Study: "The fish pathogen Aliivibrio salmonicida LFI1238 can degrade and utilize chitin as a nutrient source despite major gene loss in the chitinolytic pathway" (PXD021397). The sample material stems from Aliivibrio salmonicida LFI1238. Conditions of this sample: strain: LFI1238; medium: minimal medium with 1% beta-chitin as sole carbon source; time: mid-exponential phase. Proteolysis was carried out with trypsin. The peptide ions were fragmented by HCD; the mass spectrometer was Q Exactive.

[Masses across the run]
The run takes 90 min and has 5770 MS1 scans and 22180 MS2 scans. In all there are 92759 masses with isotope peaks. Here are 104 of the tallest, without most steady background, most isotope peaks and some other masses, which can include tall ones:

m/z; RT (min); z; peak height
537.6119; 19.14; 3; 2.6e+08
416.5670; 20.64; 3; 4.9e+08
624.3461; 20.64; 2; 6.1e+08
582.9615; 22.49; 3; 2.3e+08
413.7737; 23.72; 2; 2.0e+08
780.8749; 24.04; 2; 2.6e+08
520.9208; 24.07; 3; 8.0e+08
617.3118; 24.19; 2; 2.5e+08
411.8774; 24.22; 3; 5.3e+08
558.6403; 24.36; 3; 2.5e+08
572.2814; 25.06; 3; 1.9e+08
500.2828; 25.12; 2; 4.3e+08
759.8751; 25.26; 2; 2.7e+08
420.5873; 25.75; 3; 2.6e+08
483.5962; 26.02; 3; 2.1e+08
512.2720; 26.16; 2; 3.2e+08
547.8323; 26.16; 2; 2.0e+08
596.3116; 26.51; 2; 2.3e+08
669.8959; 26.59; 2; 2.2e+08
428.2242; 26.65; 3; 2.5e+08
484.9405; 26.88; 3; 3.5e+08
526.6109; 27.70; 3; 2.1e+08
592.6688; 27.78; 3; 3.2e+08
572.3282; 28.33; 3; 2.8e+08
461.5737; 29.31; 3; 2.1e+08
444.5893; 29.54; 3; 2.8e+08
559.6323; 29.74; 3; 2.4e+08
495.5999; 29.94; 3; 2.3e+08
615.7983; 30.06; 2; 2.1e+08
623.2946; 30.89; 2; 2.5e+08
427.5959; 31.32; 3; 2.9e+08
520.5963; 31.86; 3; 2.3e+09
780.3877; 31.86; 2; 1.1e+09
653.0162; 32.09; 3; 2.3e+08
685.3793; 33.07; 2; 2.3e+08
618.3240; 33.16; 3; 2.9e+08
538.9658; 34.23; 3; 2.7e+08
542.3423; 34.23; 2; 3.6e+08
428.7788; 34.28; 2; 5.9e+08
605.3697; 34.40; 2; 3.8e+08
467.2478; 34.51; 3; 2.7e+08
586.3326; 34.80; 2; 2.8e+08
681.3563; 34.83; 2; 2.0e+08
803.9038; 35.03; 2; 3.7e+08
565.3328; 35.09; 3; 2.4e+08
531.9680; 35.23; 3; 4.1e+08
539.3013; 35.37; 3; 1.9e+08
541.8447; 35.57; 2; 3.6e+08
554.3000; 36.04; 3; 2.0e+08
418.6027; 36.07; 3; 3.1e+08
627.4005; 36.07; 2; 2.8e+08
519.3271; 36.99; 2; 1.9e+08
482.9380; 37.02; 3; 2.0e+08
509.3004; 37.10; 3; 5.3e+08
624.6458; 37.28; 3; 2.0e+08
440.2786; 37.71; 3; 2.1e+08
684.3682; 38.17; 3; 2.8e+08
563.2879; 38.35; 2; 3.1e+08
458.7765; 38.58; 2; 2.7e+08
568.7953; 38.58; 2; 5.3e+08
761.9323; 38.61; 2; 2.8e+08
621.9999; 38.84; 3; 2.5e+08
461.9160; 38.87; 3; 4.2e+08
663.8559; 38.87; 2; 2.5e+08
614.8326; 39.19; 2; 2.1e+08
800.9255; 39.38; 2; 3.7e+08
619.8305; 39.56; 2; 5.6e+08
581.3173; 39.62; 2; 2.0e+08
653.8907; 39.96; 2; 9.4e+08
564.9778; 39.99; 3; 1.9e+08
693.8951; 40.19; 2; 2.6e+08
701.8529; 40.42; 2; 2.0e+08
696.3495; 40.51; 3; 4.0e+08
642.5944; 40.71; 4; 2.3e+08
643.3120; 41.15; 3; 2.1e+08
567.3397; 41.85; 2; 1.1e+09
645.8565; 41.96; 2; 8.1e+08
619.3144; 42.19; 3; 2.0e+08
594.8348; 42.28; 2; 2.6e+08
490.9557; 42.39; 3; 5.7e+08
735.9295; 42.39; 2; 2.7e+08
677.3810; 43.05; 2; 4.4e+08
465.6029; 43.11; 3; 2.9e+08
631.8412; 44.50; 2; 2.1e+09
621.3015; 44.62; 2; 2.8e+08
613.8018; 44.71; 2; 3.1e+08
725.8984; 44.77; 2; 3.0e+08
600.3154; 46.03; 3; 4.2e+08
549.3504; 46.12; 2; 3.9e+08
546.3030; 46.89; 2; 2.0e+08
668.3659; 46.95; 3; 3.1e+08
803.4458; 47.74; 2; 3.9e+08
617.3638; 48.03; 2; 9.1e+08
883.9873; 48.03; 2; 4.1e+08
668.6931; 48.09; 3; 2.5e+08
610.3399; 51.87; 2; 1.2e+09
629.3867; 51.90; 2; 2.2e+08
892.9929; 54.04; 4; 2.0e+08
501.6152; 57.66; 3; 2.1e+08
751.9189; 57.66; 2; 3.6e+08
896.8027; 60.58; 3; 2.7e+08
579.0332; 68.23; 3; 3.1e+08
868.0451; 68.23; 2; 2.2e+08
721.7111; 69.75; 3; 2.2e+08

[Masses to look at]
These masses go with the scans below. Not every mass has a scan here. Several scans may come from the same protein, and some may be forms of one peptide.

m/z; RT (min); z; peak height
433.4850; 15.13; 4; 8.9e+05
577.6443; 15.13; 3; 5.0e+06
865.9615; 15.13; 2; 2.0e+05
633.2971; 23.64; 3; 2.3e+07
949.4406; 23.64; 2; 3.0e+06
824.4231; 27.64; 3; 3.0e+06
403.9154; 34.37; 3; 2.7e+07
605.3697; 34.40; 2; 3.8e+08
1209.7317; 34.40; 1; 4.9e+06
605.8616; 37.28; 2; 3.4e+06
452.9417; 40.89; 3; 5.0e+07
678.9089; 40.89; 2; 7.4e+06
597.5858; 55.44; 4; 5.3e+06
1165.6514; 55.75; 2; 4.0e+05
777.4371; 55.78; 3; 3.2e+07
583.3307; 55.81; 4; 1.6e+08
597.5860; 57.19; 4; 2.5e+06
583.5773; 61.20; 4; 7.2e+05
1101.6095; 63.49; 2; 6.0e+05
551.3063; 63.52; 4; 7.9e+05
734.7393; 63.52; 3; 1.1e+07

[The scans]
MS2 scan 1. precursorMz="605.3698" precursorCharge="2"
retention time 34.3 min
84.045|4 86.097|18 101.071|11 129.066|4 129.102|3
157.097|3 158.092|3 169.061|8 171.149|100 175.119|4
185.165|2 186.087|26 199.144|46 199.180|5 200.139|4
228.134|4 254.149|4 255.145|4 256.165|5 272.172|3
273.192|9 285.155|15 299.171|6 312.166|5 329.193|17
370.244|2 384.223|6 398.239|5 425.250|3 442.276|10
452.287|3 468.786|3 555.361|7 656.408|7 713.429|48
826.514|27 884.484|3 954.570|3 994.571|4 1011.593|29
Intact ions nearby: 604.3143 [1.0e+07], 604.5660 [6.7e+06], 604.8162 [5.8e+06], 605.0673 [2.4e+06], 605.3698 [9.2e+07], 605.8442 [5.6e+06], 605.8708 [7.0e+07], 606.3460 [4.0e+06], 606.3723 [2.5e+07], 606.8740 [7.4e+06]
Putative peptide: VVGQLGTILGPR
Chance of being right: 0.99
Other contenders: -
Protein: Large ribosomal subunit protein uL1 (rplA, B6ENR6)
Identified fragments: imm(Q-NH3) (84.045) | imm(L/I) (86.097) | imm(Q) (101.071) | internal-VG-CO (129.102) | internal-VG (157.097) | y1-NH3 (158.092) | a2 (171.149) | y1 (175.119) | internal-GQ (186.087) | b2 (199.144) | y2-NH3 (255.145) | b3 (256.165) | y2 (272.172) | internal-VGQ (285.155) | internal-GQL (299.171) | y3-NH3 (312.166) | y3 (329.193) | b4 (384.223) | internal-VGQL (398.239) | y4-NH3 (425.250) | y4 (442.276) | y9-H2O^2+ (468.786) | y5 (555.361) | y6 (656.408) | y7 (713.429) | y8 (826.514) | y9 (954.570) | y10-NH3 (994.571) | y10 (1011.593)

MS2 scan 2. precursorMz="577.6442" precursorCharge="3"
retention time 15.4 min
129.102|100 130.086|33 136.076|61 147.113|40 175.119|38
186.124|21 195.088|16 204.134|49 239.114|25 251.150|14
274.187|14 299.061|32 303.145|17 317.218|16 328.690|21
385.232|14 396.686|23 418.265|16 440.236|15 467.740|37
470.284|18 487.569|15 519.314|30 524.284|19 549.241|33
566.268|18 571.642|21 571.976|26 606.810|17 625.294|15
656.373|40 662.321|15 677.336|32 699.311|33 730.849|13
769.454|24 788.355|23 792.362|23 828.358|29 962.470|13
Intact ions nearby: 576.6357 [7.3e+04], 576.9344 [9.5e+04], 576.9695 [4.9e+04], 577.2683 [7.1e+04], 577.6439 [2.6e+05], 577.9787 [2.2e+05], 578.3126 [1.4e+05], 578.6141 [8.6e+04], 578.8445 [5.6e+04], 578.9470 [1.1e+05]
Putative peptide: YRNDKN[Deamidated]GIIHTTIGK
Chance of being right: 0.98
Other contenders: -
Protein: Large ribosomal subunit protein uL1 (rplA, B6ENR6)
Identified fragments: y1-H2O (129.102) | y1-NH3 (130.086) | imm(Y) (136.076) | y1 (147.113) | y2-H2O (186.124) | y2 (204.134) | internal-HT (239.114) | internal-IH (251.150) | b2-NH3 (303.145) | y3 (317.218) | y6^2+ (328.690) | y7^2+ (385.232) | b6^2+ (396.686) | y4 (418.265) | y9^2+ (470.284) | y5 (519.314) | b4 (549.241) | prec-H2O^3+ (571.642) | prec-H2O^3+ isotope (571.976) | b10^2+ (606.810) | y6 (656.373) | b5 (677.336) | y7 (769.454) | b6 (792.362) | b8 (962.470)

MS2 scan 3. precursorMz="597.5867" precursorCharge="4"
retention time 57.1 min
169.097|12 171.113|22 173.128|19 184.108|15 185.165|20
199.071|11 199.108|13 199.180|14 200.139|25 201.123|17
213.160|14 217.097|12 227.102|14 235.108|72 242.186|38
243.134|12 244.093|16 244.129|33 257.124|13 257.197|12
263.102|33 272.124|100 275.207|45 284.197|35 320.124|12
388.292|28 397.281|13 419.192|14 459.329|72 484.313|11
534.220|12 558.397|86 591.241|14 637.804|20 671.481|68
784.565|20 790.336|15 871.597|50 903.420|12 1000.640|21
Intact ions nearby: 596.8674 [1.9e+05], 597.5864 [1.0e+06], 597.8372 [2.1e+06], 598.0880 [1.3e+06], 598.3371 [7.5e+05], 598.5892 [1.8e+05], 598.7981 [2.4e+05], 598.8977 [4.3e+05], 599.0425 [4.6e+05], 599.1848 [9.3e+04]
Putative peptide: [Carbamidomethyl]-VDFDGAQLKENLESLLVALKK
Chance of being right: 0.75
Other contenders: -
Protein: Large ribosomal subunit protein uL1 (rplA, B6ENR6), if the peptide is right
Identified fragments: internal-VA (171.113) | internal-SL-CO (173.128) | internal-LV-CO (185.165) | internal-SL (201.123) | internal-LV (213.160) | internal-DF-CO (235.108) | internal-LK (242.186) | internal-LE (243.134) | internal-EN (244.093) | a2 (244.129) | internal-GAQ (257.124) | y2-H2O (257.197) | internal-DF (263.102) | b2 (272.124) | y2 (275.207) | internal-LVA (284.197) | internal-FDG (320.124) | y3 (388.292) | internal-LLVA (397.281) | b3 (419.192) | y4 (459.329) | b4 (534.220) | y5 (558.397) | b5 (591.241) | b11^2+ (637.804) | y6 (671.481) | y7 (784.565) | b7 (790.336) | y8 (871.597) | b8 (903.420) | y9 (1000.640)

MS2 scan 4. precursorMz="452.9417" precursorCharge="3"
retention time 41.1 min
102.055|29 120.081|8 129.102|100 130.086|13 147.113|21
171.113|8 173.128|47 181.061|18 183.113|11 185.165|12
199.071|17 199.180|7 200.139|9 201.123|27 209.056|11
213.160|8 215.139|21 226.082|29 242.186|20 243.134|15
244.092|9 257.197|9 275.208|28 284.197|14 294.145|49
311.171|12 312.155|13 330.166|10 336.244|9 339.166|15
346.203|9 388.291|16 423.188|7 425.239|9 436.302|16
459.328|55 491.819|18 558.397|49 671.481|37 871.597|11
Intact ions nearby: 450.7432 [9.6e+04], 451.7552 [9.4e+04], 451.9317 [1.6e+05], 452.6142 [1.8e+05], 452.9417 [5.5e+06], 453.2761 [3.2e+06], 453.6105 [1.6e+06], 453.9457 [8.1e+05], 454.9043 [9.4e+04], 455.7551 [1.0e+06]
Putative peptide: ENLESLLVALKK
Chance of being right: 0.99
Other contenders: -
Protein: Large ribosomal subunit protein uL1 (rplA, B6ENR6)
Identified fragments: a1 (102.055) | y1-H2O (129.102) | y1-NH3 (130.086) | y1 (147.113) | internal-VA (171.113) | internal-SL-CO (173.128) | internal-SL-H2O (183.113) | internal-LV-CO (185.165) | internal-SL (201.123) | internal-LV (213.160) | internal-LE-CO (215.139) | b2-H2O (226.082) | internal-LK (242.186) | internal-LE (243.134) | b2 (244.092) | y2-H2O (257.197) | y2 (275.208) | internal-LVA (284.197) | internal-LES-H2O (312.155) | internal-LES (330.166) | y6^2+ (336.244) | b3-H2O (339.166) | y3 (388.291) | y8^2+ (436.302) | y4 (459.328) | y9-H2O^2+ (491.819) | y5 (558.397) | y6 (671.481) | y8 (871.597)

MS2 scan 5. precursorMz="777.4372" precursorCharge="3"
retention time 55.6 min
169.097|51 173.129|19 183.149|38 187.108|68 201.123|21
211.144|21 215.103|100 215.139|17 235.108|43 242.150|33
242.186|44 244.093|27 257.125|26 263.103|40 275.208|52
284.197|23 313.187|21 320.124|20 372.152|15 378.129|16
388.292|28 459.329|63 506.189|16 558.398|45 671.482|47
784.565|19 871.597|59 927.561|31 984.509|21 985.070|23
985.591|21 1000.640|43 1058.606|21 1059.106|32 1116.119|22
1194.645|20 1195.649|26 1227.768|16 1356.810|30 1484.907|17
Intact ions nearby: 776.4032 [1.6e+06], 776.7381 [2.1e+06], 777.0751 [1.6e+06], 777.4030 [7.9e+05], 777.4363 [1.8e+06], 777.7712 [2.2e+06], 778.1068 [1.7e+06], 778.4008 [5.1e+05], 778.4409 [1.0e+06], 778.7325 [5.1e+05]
Against scan 4, this peptide measures about 973.49 Da heavier. Recurring here: scan 4's y2, y3, y4, y5, y6 and y8.
Putative peptide: VDFDGAQLKENLESLLVALKK
Chance of being right: 0.99
Other contenders: -
Protein: Large ribosomal subunit protein uL1 (rplA, B6ENR6)
Identified fragments: internal-SL-CO (173.129) | a2 (187.108) | internal-SL (201.123) | b2 (215.103) | internal-DF-CO (235.108) | internal-QL (242.150) | internal-LK (242.186) | internal-EN (244.093) | internal-GAQ (257.125) | internal-DF (263.103) | y2 (275.208) | internal-LVA (284.197) | internal-AQL (313.187) | internal-FDG (320.124) | internal-DGAQ (372.152) | internal-DFD (378.129) | y3 (388.292) | y4 (459.329) | y5 (558.398) | y6 (671.482) | y7 (784.565) | y8 (871.597) | y17^2+ (927.561) | y18^2+ (985.070) | y9 (1000.640) | y19^2+ (1058.606) | y19^2+ isotope (1059.106) | y20^2+ (1116.119) | y11 (1227.768) | y12 (1356.810) | y13 (1484.907)

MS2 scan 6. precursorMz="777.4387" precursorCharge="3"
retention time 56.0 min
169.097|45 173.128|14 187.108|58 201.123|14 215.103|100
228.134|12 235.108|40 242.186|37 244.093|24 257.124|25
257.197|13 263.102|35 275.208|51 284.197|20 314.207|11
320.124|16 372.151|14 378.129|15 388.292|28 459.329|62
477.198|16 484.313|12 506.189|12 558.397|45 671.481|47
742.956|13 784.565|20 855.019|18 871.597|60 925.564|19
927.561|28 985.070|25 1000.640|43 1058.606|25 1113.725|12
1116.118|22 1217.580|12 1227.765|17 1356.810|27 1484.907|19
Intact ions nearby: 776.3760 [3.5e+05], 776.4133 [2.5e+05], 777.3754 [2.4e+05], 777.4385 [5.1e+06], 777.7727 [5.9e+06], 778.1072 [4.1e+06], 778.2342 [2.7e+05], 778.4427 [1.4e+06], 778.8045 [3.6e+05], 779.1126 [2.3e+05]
Same precursor as scan 5 and at about the same time. Shared peaks include that scan's y9, y11, y12, y13, y17^2+, y18^2+, y19^2+ and y20^2+.
Putative peptide: VDFDGAQLKENLESLLVALKK
Chance of being right: 0.99
Other contenders: -
Protein: Large ribosomal subunit protein uL1 (rplA, B6ENR6)
Identified fragments: internal-SL-CO (173.128) | a2 (187.108) | internal-SL (201.123) | b2 (215.103) | internal-NL (228.134) | internal-DF-CO (235.108) | internal-LK (242.186) | internal-EN (244.093) | internal-GAQ (257.124) | y2-H2O (257.197) | internal-DF (263.102) | y2 (275.208) | internal-LVA (284.197) | internal-SLL (314.207) | internal-FDG (320.124) | internal-DGAQ (372.151) | internal-DFD (378.129) | y3 (388.292) | y4 (459.329) | b4 (477.198) | y5 (558.397) | y6 (671.481) | y13^2+ (742.956) | y7 (784.565) | y15-NH3^2+ (855.019) | y8 (871.597) | y17^2+ (927.561) | y18^2+ (985.070) | y9 (1000.640) | y19^2+ (1058.606) | y10 (1113.725) | y20^2+ (1116.118) | b11 (1217.580) | y11 (1227.765) | y12 (1356.810) | y13 (1484.907)

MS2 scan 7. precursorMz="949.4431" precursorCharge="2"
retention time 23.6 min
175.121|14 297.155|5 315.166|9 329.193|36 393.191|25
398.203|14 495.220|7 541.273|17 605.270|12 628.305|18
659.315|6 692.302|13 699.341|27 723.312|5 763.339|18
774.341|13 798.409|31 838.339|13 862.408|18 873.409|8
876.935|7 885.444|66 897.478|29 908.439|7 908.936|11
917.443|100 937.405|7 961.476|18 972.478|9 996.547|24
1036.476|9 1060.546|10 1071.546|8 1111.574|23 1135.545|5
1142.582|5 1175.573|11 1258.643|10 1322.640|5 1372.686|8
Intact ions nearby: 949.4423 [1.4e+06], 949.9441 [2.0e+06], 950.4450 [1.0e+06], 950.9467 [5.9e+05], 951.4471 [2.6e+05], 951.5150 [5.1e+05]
Putative peptide: KGEM[Oxidation]NFDVVVASPDAM[Oxidation]R
Chance of being right: 0.99
Other contenders: -
Protein: Large ribosomal subunit protein uL1 (rplA, B6ENR6)
Identified fragments: y1 (175.121) | b3-H2O (297.155) | b3 (315.166) | y3-CH4SO (329.193) | y3 (393.191) | b4-CH4SO (398.203) | y5-CH4SO (541.273) | y5 (605.270) | y6-CH4SO (628.305) | b6-CH4SO (659.315) | y6 (692.302) | y7-CH4SO (699.341) | b6 (723.312) | y7 (763.339) | b7-CH4SO (774.341) | y8-CH4SO (798.409) | b7 (838.339) | y8 (862.408) | b8-CH4SO (873.409) | y9-CH4SO (897.478) | prec-CH4SO^2+ (917.443) | b8 (937.405) | y9 (961.476) | b9-CH4SO (972.478) | y10-CH4SO (996.547) | b9 (1036.476) | y10 (1060.546) | b10-CH4SO (1071.546) | y11-CH4SO (1111.574) | b10 (1135.545) | b11-CH4SO (1142.582) | y11 (1175.573) | y12-CH4SO (1258.643) | y12 (1322.640) | y13-CH4SO (1372.686)

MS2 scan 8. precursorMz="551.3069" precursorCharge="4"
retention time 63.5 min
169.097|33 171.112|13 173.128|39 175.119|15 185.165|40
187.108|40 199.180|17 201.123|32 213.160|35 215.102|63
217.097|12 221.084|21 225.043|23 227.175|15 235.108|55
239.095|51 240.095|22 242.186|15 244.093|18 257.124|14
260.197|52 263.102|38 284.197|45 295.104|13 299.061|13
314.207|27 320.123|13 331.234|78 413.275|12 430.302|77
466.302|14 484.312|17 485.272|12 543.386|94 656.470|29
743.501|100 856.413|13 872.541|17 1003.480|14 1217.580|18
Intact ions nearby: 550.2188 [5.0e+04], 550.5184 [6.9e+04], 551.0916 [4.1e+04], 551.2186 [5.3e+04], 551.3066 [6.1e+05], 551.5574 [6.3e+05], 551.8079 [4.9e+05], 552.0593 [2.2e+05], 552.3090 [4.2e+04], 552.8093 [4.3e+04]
Relative to scan 5, this peptide measures about 128.09 Da lighter. Shared peaks include scan 5's b2. Shifted by that mass: that scan's y3 to 260.197 (y2 here), y4 to 331.234 (y3 here), y5 to 430.302 (y4 here), y6 to 543.386 (y5 here), y7 to 656.470 (y6 here).
Putative peptide: VDFDGAQLKENLESLLVALK
Chance of being right: 0.90
Other contenders: -
Protein: Large ribosomal subunit protein uL1 (rplA, B6ENR6)
Identified fragments: internal-VA (171.112) | internal-SL-CO (173.128) | internal-LV-CO (185.165) | a2 (187.108) | internal-LL-CO (199.180) | internal-SL (201.123) | internal-LV (213.160) | b2 (215.102) | internal-LL (227.175) | internal-DF-CO (235.108) | y2-H2O (242.186) | internal-EN (244.093) | internal-GAQ (257.124) | y2 (260.197) | internal-DF (263.102) | internal-LVA (284.197) | y3-NH3 (314.207) | internal-FDG (320.123) | y3 (331.234) | y4-NH3 (413.275) | y4 (430.302) | y9-H2O^2+ (484.312) | internal-LKEN (485.272) | y5 (543.386) | y6 (656.470) | y7 (743.501) | y8 (872.541) | b11 (1217.580)

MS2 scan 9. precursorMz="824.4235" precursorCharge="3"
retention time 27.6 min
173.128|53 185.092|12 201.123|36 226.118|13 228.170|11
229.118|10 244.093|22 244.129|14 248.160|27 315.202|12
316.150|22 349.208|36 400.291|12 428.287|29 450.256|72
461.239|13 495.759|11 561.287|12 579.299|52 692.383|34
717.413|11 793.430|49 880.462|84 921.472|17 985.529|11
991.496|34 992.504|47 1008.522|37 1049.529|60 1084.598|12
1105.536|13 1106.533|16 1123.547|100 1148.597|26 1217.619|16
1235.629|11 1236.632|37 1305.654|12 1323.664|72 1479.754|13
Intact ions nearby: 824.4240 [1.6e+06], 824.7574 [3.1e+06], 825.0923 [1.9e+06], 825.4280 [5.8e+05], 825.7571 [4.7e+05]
Putative peptide: KVSISTTM[Oxidation]GAGVSLDQSTLETTTK
Chance of being right: 0.99
Other contenders: -
Protein: Large ribosomal subunit protein uL1 (rplA, B6ENR6)
Identified fragments: internal-SI-CO (173.128) | internal-SI (201.123) | internal-GVS-H2O (226.118) | b2 (228.170) | internal-LD (229.118) | internal-DQ (244.093) | internal-GVS (244.129) | y2 (248.160) | b3 (315.202) | internal-SLD (316.150) | y3 (349.208) | a4 (400.291) | b4 (428.287) | y4 (450.256) | b9^2+ (461.239) | y9-H2O^2+ (495.759) | y5-H2O (561.287) | y5 (579.299) | y6 (692.383) | b7 (717.413) | y7 (793.430) | y8 (880.462) | b9 (921.472) | b11-CH4SO (985.529) | y9-NH3 (991.496) | b10 (992.504) | y9 (1008.522) | b11 (1049.529) | b12-CH4SO (1084.598) | y10-H2O (1105.536) | y10-H2O isotope (1106.533) | y10 (1123.547) | b12 (1148.597) | b13-H2O (1217.619) | b13 (1235.629) | y11 (1236.632) | y12-H2O (1305.654) | y12 (1323.664) | y14 (1479.754)

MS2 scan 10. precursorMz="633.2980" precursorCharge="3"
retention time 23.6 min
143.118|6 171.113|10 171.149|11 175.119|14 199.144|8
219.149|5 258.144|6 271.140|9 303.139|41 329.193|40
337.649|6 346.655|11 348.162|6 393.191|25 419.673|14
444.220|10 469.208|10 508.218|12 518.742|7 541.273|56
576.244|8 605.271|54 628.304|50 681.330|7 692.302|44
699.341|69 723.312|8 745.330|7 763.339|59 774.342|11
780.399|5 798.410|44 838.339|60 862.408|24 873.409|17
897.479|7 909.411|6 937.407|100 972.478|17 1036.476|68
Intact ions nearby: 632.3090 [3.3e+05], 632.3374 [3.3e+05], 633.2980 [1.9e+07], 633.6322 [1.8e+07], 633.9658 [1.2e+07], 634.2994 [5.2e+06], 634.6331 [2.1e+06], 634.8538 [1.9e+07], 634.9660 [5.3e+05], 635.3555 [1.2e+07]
The same neutral mass as scan 7, at another charge and at about the same time. Recurring here: that scan's b8, b9, y1, y3, y5, y6, y7 and y8.
Putative peptide: KGEM[Oxidation]NFDVVVASPDAM[Oxidation]R
Chance of being right: 0.99
Other contenders: -
Protein: Large ribosomal subunit protein uL1 (rplA, B6ENR6)
Identified fragments: internal-VA-CO (143.118) | internal-VA (171.113) | internal-VV-CO (171.149) | y1 (175.119) | internal-VV (199.144) | internal-VAS (258.144) | y5-CH4SO^2+ (271.140) | y5^2+ (303.139) | y3-CH4SO (329.193) | y6-H2O^2+ (337.649) | y6^2+ (346.655) | y3 (393.191) | b7^2+ (419.673) | y4-CH4SO (444.220) | b8^2+ (469.208) | y4 (508.218) | b9^2+ (518.742) | y5-CH4SO (541.273) | b5 (576.244) | y5 (605.271) | y6-CH4SO (628.304) | y6 (692.302) | y7-CH4SO (699.341) | b6 (723.312) | y7-H2O (745.330) | y7 (763.339) | b7-CH4SO (774.342) | y8-CH4SO (798.410) | b7 (838.339) | y8 (862.408) | b8-CH4SO (873.409) | y9-CH4SO (897.479) | a8 (909.411) | b8 (937.407) | b9-CH4SO (972.478) | b9 (1036.476)

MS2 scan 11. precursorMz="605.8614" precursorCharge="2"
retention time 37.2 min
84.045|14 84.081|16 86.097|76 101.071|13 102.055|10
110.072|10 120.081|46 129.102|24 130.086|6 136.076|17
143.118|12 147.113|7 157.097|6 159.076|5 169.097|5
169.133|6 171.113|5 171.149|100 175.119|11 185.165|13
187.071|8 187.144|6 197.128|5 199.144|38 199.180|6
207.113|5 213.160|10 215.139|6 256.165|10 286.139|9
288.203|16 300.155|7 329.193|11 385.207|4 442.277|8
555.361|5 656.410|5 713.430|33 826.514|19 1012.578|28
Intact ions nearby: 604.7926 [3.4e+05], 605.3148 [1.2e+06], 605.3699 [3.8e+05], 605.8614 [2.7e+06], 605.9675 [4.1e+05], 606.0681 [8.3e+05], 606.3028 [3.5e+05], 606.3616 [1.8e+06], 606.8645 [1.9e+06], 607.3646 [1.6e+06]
Relative to scan 1, the neutral mass is about 0.98 Da heavier. Recurring here: scan 1's b3, y1, y3, y4, y5, y6, y7 and y8. Shifted by that mass: scan 1's b4 to 385.207, y10 to 1012.578.
Putative peptide: VVGQ[Deamidated]LGTILGPR
Chance of being right: 0.99
Other contenders: -
Protein: Large ribosomal subunit protein uL1 (rplA, B6ENR6)
Identified fragments: imm(L/I) (86.097) | internal-VG-CO (129.102) | internal-LG-CO (143.118) | internal-VG (157.097) | internal-GT (159.076) | internal-LG (171.113) | a2 (171.149) | y1 (175.119) | internal-GQ[Deamidated] (187.071) | internal-TI-CO (187.144) | internal-TI-H2O (197.128) | b2 (199.144) | internal-TI (215.139) | b3 (256.165) | internal-VGQ[Deamidated] (286.139) | internal-GQ[Deamidated]L (300.155) | y3 (329.193) | b4 (385.207) | y4 (442.277) | y5 (555.361) | y6 (656.410) | y7 (713.430) | y8 (826.514) | y10 (1012.578)

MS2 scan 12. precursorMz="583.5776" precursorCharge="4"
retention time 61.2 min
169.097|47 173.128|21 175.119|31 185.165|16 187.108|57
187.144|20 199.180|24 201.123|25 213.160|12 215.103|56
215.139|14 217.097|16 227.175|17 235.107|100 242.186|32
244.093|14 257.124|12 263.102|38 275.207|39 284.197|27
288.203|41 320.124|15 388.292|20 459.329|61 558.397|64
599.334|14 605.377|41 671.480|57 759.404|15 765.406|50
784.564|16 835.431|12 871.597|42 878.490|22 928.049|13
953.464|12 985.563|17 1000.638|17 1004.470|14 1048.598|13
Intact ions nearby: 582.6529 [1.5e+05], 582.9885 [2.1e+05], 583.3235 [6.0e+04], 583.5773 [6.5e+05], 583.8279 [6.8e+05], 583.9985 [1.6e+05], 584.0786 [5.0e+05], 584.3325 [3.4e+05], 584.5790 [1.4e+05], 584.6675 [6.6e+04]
Compared with scan 6, the neutral mass is about 0.99 Da heavier. The peaks in common include that scan's y2, y3, y4, y5, y6, y7, y8 and y9. Moved by the same mass, divided by the ion's charge: scan 6's y17^2+ to 928.049, y18^2+ to 985.563.
Putative peptide: VDFDGAQLKEN[Deamidated]LESLLVALKK
Chance of being right: 0.50
Other contenders: VDFDGAQ[Deamidated]LKENLESLLVALKK (confidence 0.35)
Protein: Large ribosomal subunit protein uL1 (rplA, B6ENR6)
Identified fragments for the first candidate: a2 (187.108) | b2 (215.103) | internal-DGA (244.093) | internal-GAQ (257.124) | y2 (275.207) | internal-LVA (284.197) | internal-FDG (320.124) | y3 (388.292) | y4 (459.329) | y5 (558.397) | y6 (671.480) | y7 (784.564) | y8 (871.597) | y17^2+ (928.049) | y18^2+ (985.563) | y9 (1000.638)

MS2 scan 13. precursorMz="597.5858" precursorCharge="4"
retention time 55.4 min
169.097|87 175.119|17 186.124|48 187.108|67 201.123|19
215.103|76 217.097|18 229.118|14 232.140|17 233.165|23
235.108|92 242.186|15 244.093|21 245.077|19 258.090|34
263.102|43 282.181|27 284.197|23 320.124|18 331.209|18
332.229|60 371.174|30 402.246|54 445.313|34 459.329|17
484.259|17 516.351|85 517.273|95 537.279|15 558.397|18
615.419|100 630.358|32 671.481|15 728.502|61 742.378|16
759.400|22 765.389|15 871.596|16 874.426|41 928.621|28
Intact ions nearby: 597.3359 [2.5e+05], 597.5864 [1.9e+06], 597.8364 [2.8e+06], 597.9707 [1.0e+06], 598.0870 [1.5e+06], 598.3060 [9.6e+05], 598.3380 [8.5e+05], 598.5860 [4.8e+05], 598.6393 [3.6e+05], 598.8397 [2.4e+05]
Putative peptide: VDFDGAQLKENLESLLVALK[Carbamidomethyl]K
Chance of being right: 0.30
Other contenders: VDFDGAQLKENLESLLVALKK[Carbamidomethyl] (confidence 0.10)
Protein: Large ribosomal subunit protein uL1 (rplA, B6ENR6), if the peptide is right
Identified fragments for the first candidate: a2 (187.108) | b2 (215.103) | internal-DGA (244.093) | internal-LVA (284.197) | internal-FDG (320.124) | y2 (332.229) | y3 (445.313) | y4 (516.351) | y5 (615.419) | y6 (728.502) | y8 (928.621)

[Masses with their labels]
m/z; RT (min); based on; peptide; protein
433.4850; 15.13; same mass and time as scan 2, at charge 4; YRNDKN[Deamidated]GIIHTTIGK; rplA
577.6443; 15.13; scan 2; YRNDKN[Deamidated]GIIHTTIGK; rplA
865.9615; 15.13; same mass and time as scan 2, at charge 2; YRNDKN[Deamidated]GIIHTTIGK; rplA
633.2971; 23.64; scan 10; KGEM[Oxidation]NFDVVVASPDAM[Oxidation]R; rplA
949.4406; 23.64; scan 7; KGEM[Oxidation]NFDVVVASPDAM[Oxidation]R; rplA
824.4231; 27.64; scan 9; KVSISTTM[Oxidation]GAGVSLDQSTLETTTK; rplA
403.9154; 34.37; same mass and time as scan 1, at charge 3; VVGQLGTILGPR; rplA
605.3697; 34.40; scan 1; VVGQLGTILGPR; rplA
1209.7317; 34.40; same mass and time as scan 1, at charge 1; VVGQLGTILGPR; rplA
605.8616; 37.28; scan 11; VVGQ[Deamidated]LGTILGPR; rplA
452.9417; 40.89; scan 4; ENLESLLVALKK; rplA
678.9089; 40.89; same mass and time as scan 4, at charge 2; ENLESLLVALKK; rplA
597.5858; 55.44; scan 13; VDFDGAQLKENLESLLVALK[Carbamidomethyl]K (only a guess); rplA, if the peptide is right
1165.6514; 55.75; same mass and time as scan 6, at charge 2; VDFDGAQLKENLESLLVALKK; rplA
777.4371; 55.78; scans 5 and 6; VDFDGAQLKENLESLLVALKK; rplA
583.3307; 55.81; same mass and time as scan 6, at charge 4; VDFDGAQLKENLESLLVALKK; rplA
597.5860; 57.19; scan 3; [Carbamidomethyl]-VDFDGAQLKENLESLLVALKK (uncertain); rplA, if the peptide is right
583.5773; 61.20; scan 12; VDFDGAQLKEN[Deamidated]LESLLVALKK (site uncertain); rplA
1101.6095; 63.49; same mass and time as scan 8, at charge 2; VDFDGAQLKENLESLLVALK; rplA
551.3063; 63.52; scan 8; VDFDGAQLKENLESLLVALK; rplA
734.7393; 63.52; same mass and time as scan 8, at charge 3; VDFDGAQLKENLESLLVALK; rplA

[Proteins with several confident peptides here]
- Scans 1, 2, 4, 5, 6, 7, 8, 9, 10, 11 and 12: 7 peptides of Large ribosomal subunit protein uL1 (rplA, B6ENR6). These scans cover residues 106-134, 163-198 and 211-234 of its 234 residues. Scans 3 and 13 may belong here too.